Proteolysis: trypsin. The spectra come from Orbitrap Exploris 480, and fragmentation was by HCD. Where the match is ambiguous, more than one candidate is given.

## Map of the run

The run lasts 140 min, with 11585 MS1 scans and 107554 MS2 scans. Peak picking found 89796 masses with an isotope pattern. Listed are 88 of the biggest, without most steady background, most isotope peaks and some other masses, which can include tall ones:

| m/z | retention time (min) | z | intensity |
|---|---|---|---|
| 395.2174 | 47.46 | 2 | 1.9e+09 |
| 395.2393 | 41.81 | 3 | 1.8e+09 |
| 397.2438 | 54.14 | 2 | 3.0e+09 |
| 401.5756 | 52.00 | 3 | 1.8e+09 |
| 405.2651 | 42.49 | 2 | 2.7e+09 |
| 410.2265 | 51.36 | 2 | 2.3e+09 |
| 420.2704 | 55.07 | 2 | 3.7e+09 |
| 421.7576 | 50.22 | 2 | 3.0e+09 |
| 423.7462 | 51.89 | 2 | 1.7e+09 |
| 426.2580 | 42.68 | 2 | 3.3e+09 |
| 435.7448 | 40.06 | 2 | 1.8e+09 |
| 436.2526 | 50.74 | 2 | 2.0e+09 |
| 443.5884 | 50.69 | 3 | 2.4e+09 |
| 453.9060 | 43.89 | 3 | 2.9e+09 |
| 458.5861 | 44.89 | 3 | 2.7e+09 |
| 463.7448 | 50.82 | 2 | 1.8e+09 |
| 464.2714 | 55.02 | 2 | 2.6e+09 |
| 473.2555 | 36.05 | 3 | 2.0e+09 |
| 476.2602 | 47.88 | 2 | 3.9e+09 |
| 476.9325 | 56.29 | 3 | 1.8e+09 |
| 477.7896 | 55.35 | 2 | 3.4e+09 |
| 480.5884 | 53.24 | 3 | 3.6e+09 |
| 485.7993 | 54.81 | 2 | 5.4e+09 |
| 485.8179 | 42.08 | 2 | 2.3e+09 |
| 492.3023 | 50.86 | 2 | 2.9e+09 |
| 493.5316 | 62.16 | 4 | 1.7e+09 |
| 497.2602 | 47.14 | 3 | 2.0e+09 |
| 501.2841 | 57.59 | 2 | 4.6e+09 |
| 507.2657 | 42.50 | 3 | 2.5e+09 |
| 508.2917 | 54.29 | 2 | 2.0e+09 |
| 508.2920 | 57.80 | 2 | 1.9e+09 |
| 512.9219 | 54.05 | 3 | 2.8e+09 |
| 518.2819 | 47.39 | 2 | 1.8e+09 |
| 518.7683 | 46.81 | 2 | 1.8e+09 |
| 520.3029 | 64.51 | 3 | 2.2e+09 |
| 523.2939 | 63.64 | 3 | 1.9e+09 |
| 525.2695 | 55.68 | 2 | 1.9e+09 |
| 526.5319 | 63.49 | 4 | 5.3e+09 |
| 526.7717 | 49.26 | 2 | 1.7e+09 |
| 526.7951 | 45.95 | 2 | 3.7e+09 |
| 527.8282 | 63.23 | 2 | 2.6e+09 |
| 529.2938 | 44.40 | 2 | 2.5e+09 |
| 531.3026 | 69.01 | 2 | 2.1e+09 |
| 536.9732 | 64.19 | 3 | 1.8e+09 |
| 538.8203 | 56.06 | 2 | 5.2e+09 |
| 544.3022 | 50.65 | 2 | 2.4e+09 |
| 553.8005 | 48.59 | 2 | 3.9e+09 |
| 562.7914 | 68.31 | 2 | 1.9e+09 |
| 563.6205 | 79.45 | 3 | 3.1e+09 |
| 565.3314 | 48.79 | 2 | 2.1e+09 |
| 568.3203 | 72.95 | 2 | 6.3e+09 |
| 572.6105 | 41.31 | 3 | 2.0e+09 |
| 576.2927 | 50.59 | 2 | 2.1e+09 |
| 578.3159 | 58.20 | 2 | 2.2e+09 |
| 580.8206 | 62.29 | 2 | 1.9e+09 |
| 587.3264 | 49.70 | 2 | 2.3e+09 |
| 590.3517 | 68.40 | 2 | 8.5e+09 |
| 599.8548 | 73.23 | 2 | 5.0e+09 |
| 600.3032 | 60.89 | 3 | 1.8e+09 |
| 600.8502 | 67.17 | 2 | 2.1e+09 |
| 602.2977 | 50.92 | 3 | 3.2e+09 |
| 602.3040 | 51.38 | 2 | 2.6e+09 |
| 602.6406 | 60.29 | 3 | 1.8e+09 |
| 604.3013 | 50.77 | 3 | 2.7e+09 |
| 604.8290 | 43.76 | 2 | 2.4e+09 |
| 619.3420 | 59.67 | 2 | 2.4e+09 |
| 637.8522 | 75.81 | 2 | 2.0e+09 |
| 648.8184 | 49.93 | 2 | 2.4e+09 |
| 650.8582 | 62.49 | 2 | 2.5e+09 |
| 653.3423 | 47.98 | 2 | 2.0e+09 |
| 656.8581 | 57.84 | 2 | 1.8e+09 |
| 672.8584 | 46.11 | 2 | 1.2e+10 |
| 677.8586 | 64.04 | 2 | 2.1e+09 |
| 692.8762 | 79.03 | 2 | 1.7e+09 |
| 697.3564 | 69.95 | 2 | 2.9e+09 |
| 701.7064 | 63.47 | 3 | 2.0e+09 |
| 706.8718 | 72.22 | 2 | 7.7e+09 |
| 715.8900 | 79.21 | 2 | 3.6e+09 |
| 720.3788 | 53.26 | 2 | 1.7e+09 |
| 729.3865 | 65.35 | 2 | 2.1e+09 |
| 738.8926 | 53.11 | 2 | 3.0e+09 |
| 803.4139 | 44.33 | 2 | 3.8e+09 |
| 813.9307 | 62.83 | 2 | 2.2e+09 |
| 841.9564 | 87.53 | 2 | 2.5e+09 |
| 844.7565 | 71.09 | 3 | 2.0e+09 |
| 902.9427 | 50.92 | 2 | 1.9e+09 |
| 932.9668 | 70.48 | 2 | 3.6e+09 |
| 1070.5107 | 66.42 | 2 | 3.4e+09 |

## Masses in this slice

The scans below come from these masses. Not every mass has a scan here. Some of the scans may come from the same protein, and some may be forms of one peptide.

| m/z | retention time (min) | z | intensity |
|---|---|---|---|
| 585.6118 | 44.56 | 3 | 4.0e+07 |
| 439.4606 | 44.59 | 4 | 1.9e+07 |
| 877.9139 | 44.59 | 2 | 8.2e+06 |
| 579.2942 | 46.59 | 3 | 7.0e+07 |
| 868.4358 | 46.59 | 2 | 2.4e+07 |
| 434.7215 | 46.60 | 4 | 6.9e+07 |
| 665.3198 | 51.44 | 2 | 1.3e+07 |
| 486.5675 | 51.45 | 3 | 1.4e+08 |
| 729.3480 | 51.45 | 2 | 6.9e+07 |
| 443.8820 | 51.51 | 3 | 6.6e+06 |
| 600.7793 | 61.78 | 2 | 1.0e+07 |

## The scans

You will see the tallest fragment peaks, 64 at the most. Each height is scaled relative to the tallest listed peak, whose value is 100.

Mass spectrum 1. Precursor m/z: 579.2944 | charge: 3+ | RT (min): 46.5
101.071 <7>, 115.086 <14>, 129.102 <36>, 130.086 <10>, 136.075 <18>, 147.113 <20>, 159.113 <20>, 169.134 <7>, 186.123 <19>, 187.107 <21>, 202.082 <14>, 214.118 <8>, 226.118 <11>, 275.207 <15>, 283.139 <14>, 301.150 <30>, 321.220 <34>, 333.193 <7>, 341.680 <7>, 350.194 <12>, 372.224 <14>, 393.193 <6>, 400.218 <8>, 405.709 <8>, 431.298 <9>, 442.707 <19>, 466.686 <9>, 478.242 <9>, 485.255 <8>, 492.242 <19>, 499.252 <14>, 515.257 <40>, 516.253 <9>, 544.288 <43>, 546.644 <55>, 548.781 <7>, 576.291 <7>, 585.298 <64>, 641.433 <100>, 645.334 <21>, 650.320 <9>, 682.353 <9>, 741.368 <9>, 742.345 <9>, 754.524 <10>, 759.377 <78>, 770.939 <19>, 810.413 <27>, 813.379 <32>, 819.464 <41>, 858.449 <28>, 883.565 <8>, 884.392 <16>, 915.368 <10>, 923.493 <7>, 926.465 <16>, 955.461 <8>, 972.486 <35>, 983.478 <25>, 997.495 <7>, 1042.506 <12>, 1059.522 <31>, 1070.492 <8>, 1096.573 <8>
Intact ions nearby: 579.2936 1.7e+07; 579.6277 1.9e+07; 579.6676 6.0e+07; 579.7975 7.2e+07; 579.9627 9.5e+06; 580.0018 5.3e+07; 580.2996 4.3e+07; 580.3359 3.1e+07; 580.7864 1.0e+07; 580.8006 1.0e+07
Annotation:
- 147.113: y1+
- 275.207: y2+
- 650.320: y5+
- 813.379: y6+
- 926.465: y7+
- 576.291: y9++
- 585.298: b5+
- 682.353: b6+
- 341.680: b6++
- 810.413: b7+
- 405.709: b7++
- 923.493: b8+
- 129.102: y1-H2O+
- 130.086: y1-NH3+
- 101.071: Q immonium
- 136.075: Y immonium
Peptide matches:
1) LREADPQLYEDMKK 99%
From: Vitamin B12-dependent ribonucleotide reductase (DWX27_15670, A0A3E4KYZ8, Bacteroides intestinalis)
Probably co-isolated: VSNVNTPNWK (2+, m/z 579.80): b2+ 187.107, b3+ 301.150, y2+ 333.193, b4+ 400.218, y4+ 544.288, y5+ 645.334, y6+ 759.377, y7+ 858.449, y8+ 972.486, y9+ 1059.522

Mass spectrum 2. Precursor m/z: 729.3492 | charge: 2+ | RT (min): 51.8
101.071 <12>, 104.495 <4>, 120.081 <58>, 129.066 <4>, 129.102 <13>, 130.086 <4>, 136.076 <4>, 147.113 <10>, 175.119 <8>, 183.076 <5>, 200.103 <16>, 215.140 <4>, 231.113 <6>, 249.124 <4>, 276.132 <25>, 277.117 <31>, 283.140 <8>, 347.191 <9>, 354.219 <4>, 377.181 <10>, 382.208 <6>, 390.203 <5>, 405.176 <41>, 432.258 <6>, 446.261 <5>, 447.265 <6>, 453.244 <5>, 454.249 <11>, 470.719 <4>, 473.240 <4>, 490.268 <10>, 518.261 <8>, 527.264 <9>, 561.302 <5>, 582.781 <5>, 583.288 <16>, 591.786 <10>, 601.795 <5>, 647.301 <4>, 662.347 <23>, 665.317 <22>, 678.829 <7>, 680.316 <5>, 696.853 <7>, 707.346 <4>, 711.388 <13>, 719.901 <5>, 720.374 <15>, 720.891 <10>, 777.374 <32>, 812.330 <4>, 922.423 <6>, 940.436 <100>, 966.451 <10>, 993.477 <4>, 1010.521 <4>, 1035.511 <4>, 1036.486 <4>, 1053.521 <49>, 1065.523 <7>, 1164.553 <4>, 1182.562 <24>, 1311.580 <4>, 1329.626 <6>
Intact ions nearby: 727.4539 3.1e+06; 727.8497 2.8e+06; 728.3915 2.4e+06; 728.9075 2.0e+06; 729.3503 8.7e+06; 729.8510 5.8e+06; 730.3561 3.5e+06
Annotation:
- 147.113: y1+
- 432.258: y3+
- 561.302: y4+
- 662.347: y5+
- 777.374: y6+
- 940.436: y7+
- 470.719: y7++
- 1053.521: y8+
- 527.264: y8++
- 1329.626: y10+
- 665.317: y10++
- 129.066: b2+
- 276.132: b3+
- 405.176: b4+
- 518.261: b5+
- 1182.562: b10+
- 591.786: b10++
- 1311.580: b11+
- 129.102: y1-H2O+
- 130.086: y1-NH3+
- 922.423: y7-H2O+
- 1035.511: y8-H2O+
- 1036.486: y8-NH3+
- 1164.553: b10-H2O+
- 582.781: b10-H2O++
- 647.301: b11-H2O++
- 101.071: a2+
- 377.181: a4+
- 490.268: a5+
- 249.124: FE-CO internal
- 277.117: FE internal
- 390.203: FEI internal
- 120.081: F immonium
- 136.076: Y immonium
Peptide matches:
1) GAFEIYDTEREK 99%
From: Vitamin B12-dependent ribonucleotide reductase (DWX27_15670, A0A3E4KYZ8, Bacteroides intestinalis)

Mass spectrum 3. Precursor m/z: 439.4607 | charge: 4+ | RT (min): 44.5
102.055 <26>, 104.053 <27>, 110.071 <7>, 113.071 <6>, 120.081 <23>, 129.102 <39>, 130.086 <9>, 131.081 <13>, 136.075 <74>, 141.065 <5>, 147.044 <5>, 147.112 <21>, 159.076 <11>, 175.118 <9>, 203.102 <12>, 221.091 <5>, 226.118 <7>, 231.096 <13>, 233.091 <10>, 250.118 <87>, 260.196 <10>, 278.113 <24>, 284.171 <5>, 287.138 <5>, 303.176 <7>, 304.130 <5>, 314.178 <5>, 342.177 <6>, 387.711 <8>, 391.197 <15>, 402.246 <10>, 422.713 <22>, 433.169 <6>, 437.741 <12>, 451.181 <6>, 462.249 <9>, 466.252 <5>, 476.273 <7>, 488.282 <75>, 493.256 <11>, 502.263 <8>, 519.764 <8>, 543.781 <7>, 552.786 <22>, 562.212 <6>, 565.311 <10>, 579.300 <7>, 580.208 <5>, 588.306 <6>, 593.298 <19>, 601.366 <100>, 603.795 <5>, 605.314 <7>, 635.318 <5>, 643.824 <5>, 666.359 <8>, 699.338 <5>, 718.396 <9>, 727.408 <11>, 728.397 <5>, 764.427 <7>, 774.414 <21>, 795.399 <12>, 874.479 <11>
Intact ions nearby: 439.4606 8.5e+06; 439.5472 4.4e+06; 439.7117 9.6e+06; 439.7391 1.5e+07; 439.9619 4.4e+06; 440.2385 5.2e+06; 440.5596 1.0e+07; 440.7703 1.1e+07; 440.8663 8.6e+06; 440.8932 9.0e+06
Annotation:
- 147.112: y1+
- 284.171: y2+
- 727.408: y6+
- 874.479: y7+
- 437.741: y7++
- 502.263: y8++
- 552.786: y9++
- 588.306: y10++
- 221.091: b2+
- 451.181: b4+
- 129.102: y1-H2O+
- 130.086: y1-NH3+
- 493.256: y8-H2O++
- 543.781: y9-H2O++
- 579.300: y10-H2O++
- 643.824: y11-H2O++
- 304.130: b3-H2O+
- 433.169: b4-H2O+
- 562.212: b5-H2O+
- 102.055: E immonium
- 110.071: H immonium
- 120.081: F immonium
- 136.075: Y immonium
Peptide matches:
1) YGTEEATEFSEKVHK 99%
From: Vitamin B12-dependent ribonucleotide reductase (DWX27_15670, A0A3E4KYZ8, Bacteroides intestinalis)
Probably co-isolated: MFDKETYVQR (3+, m/z 439.55): y1+ 175.118, y2+ 303.176, y3+ 402.246, y4+ 565.311, y5+ 666.359, y6+ 795.399

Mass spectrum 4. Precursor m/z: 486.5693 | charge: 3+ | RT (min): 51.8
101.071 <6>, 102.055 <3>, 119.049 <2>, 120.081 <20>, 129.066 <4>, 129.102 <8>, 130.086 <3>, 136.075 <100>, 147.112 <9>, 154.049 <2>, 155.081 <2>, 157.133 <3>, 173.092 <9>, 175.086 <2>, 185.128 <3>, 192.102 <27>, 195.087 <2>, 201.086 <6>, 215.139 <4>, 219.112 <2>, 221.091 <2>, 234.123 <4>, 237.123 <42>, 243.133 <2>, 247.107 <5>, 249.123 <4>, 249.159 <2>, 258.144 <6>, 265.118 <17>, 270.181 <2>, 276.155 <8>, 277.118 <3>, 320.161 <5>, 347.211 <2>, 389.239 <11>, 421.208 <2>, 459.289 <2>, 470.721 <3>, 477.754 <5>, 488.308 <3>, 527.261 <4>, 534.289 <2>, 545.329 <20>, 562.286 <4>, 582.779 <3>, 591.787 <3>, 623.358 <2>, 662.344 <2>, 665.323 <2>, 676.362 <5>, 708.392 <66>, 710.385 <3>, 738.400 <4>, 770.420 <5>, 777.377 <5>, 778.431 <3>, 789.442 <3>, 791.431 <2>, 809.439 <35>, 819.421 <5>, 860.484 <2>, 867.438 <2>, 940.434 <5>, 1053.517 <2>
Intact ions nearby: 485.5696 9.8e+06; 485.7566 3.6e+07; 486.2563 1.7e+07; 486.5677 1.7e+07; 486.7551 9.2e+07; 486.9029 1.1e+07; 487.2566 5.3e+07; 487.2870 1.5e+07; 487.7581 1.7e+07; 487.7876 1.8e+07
The same neutral mass as scan 2, at another charge and at about the same time. Shared peaks include scan 2's y1+, y5+, y6+, y7+, y7++, y8+, y8++ and y10++.
Annotation:
- 147.112: y1+
- 276.155: y2+
- 662.344: y5+
- 777.377: y6+
- 940.434: y7+
- 470.721: y7++
- 1053.517: y8+
- 527.261: y8++
- 591.787: y9++
- 665.323: y10++
- 129.066: b2+
- 129.102: y1-H2O+
- 130.086: y1-NH3+
- 258.144: y2-H2O+
- 101.071: a2+
- 102.055: E immonium
- 120.081: F immonium
- 136.075: Y immonium
Peptide matches:
1) GAFEIYDTEREK 99%
From: Vitamin B12-dependent ribonucleotide reductase (DWX27_15670, A0A3E4KYZ8, Bacteroides intestinalis)

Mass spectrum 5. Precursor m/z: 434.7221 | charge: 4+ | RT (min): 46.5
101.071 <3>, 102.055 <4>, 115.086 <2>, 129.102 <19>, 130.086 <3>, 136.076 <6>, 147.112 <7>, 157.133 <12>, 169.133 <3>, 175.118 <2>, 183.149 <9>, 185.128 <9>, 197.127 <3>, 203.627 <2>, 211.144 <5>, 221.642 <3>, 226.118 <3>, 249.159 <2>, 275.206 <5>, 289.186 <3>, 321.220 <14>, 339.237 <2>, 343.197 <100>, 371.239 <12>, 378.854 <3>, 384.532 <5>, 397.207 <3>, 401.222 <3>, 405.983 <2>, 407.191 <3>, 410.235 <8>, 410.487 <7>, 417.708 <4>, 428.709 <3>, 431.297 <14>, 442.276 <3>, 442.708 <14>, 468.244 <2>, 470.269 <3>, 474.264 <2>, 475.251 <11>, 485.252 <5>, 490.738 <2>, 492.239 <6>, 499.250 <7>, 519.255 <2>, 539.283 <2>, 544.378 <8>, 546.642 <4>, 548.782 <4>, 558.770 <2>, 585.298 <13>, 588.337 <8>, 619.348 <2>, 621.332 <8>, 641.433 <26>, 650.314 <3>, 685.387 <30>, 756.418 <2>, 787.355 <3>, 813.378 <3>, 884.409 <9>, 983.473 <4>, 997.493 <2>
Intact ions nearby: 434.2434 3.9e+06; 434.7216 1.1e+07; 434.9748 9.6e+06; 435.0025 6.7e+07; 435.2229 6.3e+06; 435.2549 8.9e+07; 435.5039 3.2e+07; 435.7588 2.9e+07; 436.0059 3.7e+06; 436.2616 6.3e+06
The same neutral mass as scan 1, at another charge and at about the same time. The peaks in common include that scan's b5+, y1+, y2+, y5+ and y6+.
Annotation:
- 147.112: y1+
- 275.206: y2+
- 203.627: y3++
- 650.314: y5+
- 813.378: y6+
- 407.191: y6++
- 384.532: y9+++
- 470.269: b4+
- 585.298: b5+
- 129.102: y1-H2O+
- 130.086: y1-NH3+
- 519.255: y8-NH3++
- 371.239: a3+
- 442.276: a4+
- 101.071: Q immonium
- 102.055: E immonium
- 136.076: Y immonium
Peptide matches:
1) LREADPQLYEDMKK 90%
From: Vitamin B12-dependent ribonucleotide reductase (DWX27_15670, A0A3E4KYZ8, Bacteroides intestinalis)
Probably co-isolated: VPGDKQTGAEIPLGVKK (4+, m/z 435.00): b2+ 197.127, y4+ 431.297, y5+ 544.378, y6+ 641.433, b10+ 983.473

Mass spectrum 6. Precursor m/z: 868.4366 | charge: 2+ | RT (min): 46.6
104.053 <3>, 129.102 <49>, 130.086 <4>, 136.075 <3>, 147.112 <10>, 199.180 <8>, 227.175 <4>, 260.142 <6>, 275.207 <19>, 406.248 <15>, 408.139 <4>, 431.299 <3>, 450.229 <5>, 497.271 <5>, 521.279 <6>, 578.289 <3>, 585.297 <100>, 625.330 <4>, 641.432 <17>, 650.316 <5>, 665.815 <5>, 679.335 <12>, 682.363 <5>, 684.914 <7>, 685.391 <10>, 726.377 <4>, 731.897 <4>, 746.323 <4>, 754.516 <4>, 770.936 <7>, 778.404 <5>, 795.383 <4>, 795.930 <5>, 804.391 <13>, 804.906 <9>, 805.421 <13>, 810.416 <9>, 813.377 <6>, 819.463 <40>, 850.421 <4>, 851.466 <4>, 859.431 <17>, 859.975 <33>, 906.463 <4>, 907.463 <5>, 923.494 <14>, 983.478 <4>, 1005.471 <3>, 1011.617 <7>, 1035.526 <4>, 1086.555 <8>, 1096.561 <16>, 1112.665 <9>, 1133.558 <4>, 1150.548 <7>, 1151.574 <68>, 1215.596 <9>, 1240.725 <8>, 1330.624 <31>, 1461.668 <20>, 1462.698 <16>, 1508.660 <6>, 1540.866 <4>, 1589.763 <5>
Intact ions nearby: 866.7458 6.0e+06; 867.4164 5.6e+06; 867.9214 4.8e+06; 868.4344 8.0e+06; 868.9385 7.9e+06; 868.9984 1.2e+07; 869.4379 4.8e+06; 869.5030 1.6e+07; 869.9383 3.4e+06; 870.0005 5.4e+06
The same neutral mass as scan 5, at another charge and at about the same time. Shared peaks include that scan's b5+, y1+, y2+, y5+ and y6+.
Annotation:
- 147.112: y1+
- 275.207: y2+
- 406.248: y3+
- 521.279: y4+
- 650.316: y5+
- 813.377: y6+
- 1151.574: y9+
- 585.297: b5+
- 810.416: b7+
- 923.494: b8+
- 1086.555: b9+
- 1215.596: b10+
- 1330.624: b11+
- 665.815: b11++
- 1461.668: b12+
- 1589.763: b13+
- 795.383: b13++
- 129.102: y1-H2O+
- 130.086: y1-NH3+
- 1133.558: y9-H2O+
- 906.463: b8-NH3+
- 859.431: p-H2O++
- 260.142: MK internal
- 408.139: YED internal
- 104.053: M immonium
- 136.075: Y immonium
Peptide matches:
1) LREADPQLYEDMKK 99%
From: Vitamin B12-dependent ribonucleotide reductase (DWX27_15670, A0A3E4KYZ8, Bacteroides intestinalis)
Probably co-isolated: VPGDKQTGAEIPLGVKK (2+, m/z 869.00): y4+ 431.299, b5+ 497.271, b6+ 625.330, y6+ 641.432, b7+ 726.377, y7+ 754.516, b10+ 983.478, y10+ 1011.617, b11+ 1096.561, y11+ 1112.665, y12+ 1240.725, y15+ 1540.866

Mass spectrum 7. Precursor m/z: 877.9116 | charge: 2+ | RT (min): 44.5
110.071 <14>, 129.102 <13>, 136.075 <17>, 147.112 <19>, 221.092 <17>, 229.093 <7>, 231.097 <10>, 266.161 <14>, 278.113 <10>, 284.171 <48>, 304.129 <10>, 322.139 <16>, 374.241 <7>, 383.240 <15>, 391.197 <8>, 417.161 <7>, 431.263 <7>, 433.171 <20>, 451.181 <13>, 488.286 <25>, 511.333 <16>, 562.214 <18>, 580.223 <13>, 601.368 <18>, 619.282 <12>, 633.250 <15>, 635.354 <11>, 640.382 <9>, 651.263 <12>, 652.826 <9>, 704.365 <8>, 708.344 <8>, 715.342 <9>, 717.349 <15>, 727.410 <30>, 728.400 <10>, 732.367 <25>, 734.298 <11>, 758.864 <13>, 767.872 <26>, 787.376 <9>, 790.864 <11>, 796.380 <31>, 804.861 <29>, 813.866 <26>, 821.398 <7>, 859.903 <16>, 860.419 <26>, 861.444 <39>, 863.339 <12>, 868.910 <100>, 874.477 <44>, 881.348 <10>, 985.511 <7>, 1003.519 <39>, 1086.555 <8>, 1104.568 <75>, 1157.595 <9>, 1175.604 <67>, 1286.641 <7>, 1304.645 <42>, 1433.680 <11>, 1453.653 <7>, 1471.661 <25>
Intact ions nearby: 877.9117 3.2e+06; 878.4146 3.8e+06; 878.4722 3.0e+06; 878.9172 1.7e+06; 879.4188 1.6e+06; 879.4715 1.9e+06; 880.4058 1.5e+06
The same neutral mass as scan 3, at another charge and at about the same time. Recurring here: scan 3's b2+, b4+, y1+, y2+, y6+ and y7+.
Annotation:
- 147.112: y1+
- 284.171: y2+
- 383.240: y3+
- 511.333: y4+
- 640.382: y5+
- 727.410: y6+
- 874.477: y7+
- 1003.519: y8+
- 1104.568: y9+
- 1175.604: y10+
- 1304.645: y11+
- 652.826: y11++
- 1433.680: y12+
- 717.349: y12++
- 767.872: y13++
- 796.380: y14++
- 221.092: b2+
- 322.139: b3+
- 451.181: b4+
- 580.223: b5+
- 651.263: b6+
- 881.348: b8+
- 1471.661: b13+
- 804.861: b14++
- 129.102: y1-H2O+
- 266.161: y2-H2O+
- 985.511: y8-H2O+
- 1086.555: y9-H2O+
- 1157.595: y10-H2O+
- 1286.641: y11-H2O+
- 708.344: y12-H2O++
- 758.864: y13-H2O++
- 787.376: y14-H2O++
- 304.129: b3-H2O+
- 433.171: b4-H2O+
- 562.214: b5-H2O+
- 633.250: b6-H2O+
- 734.298: b7-H2O+
- 863.339: b8-H2O+
- 1453.653: b13-H2O+
- 868.910: p-H2O++
- 231.097: TE internal
- 417.161: GTEE internal
- 110.071: H immonium
- 136.075: Y immonium
Peptide matches:
1) YGTEEATEFSEKVHK 99%
From: Vitamin B12-dependent ribonucleotide reductase (DWX27_15670, A0A3E4KYZ8, Bacteroides intestinalis)

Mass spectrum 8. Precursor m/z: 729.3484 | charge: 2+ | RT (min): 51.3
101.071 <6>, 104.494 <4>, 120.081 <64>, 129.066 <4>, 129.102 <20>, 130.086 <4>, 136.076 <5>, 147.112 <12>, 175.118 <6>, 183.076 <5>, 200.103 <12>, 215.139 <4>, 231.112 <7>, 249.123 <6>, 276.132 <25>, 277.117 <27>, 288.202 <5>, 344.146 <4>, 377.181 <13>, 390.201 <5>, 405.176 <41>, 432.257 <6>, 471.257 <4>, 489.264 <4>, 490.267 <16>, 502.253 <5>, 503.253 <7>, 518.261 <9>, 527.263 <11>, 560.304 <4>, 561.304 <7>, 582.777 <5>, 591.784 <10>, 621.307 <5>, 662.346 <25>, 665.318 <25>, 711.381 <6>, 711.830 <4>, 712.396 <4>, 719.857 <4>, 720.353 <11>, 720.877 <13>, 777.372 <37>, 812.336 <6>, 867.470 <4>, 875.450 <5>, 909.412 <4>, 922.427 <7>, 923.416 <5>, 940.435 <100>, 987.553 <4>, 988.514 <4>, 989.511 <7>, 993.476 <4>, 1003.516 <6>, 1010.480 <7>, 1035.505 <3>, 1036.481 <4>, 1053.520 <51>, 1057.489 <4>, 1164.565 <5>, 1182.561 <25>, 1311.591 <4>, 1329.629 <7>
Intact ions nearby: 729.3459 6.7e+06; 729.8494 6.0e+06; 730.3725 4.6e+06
The same precursor as scan 2 and at about the same time. The peaks in common include scan 2's y4+, y5+, y6+, y7+, y8+, y8++, y10+ and y10++.
Annotation:
- 147.112: y1+
- 432.257: y3+
- 561.304: y4+
- 662.346: y5+
- 777.372: y6+
- 940.435: y7+
- 1053.520: y8+
- 527.263: y8++
- 1329.629: y10+
- 665.318: y10++
- 129.066: b2+
- 276.132: b3+
- 405.176: b4+
- 518.261: b5+
- 1311.591: b11+
- 129.102: y1-H2O+
- 130.086: y1-NH3+
- 922.427: y7-H2O+
- 923.416: y7-NH3+
- 1035.505: y8-H2O+
- 101.071: a2+
- 377.181: a4+
- 490.267: a5+
- 249.123: FE-CO internal
- 277.117: FE internal
- 390.201: FEI internal
- 120.081: F immonium
- 136.076: Y immonium
Peptide matches:
1) GAFEIYDTEREK 99%
From: Vitamin B12-dependent ribonucleotide reductase (DWX27_15670, A0A3E4KYZ8, Bacteroides intestinalis)

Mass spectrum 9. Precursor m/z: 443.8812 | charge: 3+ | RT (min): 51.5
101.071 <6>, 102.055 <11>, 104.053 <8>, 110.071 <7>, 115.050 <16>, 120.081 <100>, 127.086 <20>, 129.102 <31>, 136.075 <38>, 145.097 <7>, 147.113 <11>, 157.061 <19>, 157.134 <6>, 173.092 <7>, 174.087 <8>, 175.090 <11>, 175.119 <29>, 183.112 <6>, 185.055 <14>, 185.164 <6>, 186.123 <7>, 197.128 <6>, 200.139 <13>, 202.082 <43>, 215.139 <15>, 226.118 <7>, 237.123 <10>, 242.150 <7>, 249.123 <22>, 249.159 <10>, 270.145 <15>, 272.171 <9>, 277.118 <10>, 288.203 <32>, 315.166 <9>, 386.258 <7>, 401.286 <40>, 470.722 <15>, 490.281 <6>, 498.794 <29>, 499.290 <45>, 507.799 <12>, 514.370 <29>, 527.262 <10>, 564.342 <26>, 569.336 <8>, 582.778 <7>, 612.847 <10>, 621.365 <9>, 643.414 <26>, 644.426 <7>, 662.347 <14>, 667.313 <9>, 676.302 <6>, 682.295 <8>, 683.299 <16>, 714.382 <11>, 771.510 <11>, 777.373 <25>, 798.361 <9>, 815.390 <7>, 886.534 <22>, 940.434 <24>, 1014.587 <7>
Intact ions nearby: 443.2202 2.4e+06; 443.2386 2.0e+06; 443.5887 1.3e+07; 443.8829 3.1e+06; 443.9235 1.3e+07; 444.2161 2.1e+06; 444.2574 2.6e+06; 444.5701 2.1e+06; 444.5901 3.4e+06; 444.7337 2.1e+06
Compared with scan 8, this peptide measures about 128.06 Da lighter. The peaks in common include scan 8's y1+, y5+, y6+, y7+ and y8++. Shifted by that mass: scan 8's b4+ to 277.118 (b2+ here).
Annotation:
- 147.113: y1+
- 662.347: y5+
- 777.373: y6+
- 940.434: y7+
- 470.722: y7++
- 527.262: y8++
- 277.118: b2+
- 129.102: y1-H2O+
- 582.778: y9-H2O++
- 249.123: a2+
- 102.055: E immonium
- 120.081: F immonium
- 136.075: Y immonium
Peptide matches:
1) FEIYDTEREK 85%
From: Vitamin B12-dependent ribonucleotide reductase (DWX27_15670, A0A3E4KYZ8, Bacteroides intestinalis)

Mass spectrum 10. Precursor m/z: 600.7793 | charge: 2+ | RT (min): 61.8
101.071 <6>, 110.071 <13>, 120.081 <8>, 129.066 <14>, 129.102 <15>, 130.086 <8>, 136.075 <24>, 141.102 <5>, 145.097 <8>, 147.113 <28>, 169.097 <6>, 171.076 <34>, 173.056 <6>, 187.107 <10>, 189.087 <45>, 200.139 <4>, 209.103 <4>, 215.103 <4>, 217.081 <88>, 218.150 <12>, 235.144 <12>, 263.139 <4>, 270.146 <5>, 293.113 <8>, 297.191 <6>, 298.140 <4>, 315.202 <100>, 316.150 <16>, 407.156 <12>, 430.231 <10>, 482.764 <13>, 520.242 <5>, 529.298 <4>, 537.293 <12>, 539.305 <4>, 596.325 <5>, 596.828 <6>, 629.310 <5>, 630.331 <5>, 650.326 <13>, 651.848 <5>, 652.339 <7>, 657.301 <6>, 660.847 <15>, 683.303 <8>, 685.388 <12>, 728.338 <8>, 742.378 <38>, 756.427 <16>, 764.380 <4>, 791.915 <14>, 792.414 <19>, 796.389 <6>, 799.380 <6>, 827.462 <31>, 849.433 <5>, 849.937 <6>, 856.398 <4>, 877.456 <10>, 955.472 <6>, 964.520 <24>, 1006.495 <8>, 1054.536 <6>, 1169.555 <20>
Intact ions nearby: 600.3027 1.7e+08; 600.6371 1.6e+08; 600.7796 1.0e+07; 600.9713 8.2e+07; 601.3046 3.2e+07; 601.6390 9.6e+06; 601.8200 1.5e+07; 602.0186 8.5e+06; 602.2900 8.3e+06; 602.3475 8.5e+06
Relative to scan 8, this peptide measures about 257.14 Da lighter. Recurring here: that scan's b2+. Moved by the same mass: scan 8's y6+ to 520.242 (y4+ here), y7+ to 683.303 (y5+ here), y8+ to 796.389 (y6+ here).
Annotation:
- 520.242: y4+
- 683.303: y5+
- 796.389: y6+
- 129.066: b2+
- 101.071: a2+
- 120.081: F immonium
- 136.075: Y immonium
Peptide matches:
1) GAFEIYDTER 90%
From: Vitamin B12-dependent ribonucleotide reductase (DWX27_15670, A0A3E4KYZ8, Bacteroides intestinalis)
Probably co-isolated: TDVYENLHAAGVVDPAK (3+, m/z 600.30): y1+ 147.113, b2+ 217.081, y2+ 218.150, y3+ 315.202, b3+ 316.150, y4+ 430.231, y5+ 529.298, y7+ 685.388, y8+ 756.427, y9+ 827.462, y10+ 964.520

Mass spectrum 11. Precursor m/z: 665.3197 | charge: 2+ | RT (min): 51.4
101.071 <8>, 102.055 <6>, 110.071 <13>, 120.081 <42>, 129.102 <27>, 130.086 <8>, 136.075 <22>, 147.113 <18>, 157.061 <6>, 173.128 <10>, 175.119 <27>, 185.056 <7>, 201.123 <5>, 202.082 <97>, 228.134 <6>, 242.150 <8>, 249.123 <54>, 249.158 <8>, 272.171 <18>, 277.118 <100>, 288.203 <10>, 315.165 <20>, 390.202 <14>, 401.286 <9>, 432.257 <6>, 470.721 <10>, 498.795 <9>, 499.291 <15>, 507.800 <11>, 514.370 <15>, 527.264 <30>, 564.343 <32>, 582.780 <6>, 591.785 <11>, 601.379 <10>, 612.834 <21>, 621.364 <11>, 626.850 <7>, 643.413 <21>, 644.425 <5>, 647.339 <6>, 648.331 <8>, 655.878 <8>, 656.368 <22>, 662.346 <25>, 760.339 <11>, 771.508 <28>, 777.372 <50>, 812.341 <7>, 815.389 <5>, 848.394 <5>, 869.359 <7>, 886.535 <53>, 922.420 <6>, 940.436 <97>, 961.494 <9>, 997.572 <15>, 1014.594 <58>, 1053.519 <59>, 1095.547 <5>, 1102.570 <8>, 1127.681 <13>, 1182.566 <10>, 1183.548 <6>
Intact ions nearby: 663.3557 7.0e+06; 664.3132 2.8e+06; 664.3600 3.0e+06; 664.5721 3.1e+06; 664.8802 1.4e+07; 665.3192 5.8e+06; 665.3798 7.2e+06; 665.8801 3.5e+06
Same neutral mass as scan 9, at another charge and at about the same time. Recurring here: that scan's b2+, y1+, y5+, y6+, y7+, y7++ and y8++.
Annotation:
- 147.113: y1+
- 432.257: y3+
- 662.346: y5+
- 777.372: y6+
- 940.436: y7+
- 470.721: y7++
- 1053.519: y8+
- 527.264: y8++
- 1182.566: y9+
- 591.785: y9++
- 277.118: b2+
- 390.202: b3+
- 129.102: y1-H2O+
- 130.086: y1-NH3+
- 760.339: y6-NH3+
- 922.420: y7-H2O+
- 582.780: y9-H2O++
- 249.123: a2+
- 102.055: E immonium
- 120.081: F immonium
- 136.075: Y immonium
Peptide matches:
1) FEIYDTEREK 99%
From: Vitamin B12-dependent ribonucleotide reductase (DWX27_15670, A0A3E4KYZ8, Bacteroides intestinalis)

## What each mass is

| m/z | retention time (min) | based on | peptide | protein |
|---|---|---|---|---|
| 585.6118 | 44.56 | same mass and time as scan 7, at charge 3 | YGTEEATEFSEKVHK | Vitamin B12-dependent ribonucleotide reductase (A0A3E4KYZ8) |
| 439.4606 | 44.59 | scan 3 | YGTEEATEFSEKVHK | Vitamin B12-dependent ribonucleotide reductase (A0A3E4KYZ8) |
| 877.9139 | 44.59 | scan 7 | YGTEEATEFSEKVHK | Vitamin B12-dependent ribonucleotide reductase (A0A3E4KYZ8) |
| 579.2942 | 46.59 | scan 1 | LREADPQLYEDMKK | Vitamin B12-dependent ribonucleotide reductase (A0A3E4KYZ8) |
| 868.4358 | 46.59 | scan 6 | LREADPQLYEDMKK | Vitamin B12-dependent ribonucleotide reductase (A0A3E4KYZ8) |
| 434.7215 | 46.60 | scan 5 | LREADPQLYEDMKK | Vitamin B12-dependent ribonucleotide reductase (A0A3E4KYZ8) |
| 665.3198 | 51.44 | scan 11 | FEIYDTEREK | Vitamin B12-dependent ribonucleotide reductase (A0A3E4KYZ8) |
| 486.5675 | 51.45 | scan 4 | GAFEIYDTEREK | Vitamin B12-dependent ribonucleotide reductase (A0A3E4KYZ8) |
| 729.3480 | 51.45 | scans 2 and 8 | GAFEIYDTEREK | Vitamin B12-dependent ribonucleotide reductase (A0A3E4KYZ8) |
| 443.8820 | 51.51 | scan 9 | FEIYDTEREK | Vitamin B12-dependent ribonucleotide reductase (A0A3E4KYZ8) |
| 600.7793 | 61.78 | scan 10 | GAFEIYDTER | Vitamin B12-dependent ribonucleotide reductase (A0A3E4KYZ8) |

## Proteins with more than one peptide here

- Scans 1, 2, 3, 4, 5, 6, 7, 8, 9, 10 and 11: 5 peptides of Vitamin B12-dependent ribonucleotide reductase (DWX27_15670, A0A3E4KYZ8, Bacteroides intestinalis). These scans cover residues 412-426, 444-455 and 463-476 of its 845 residues.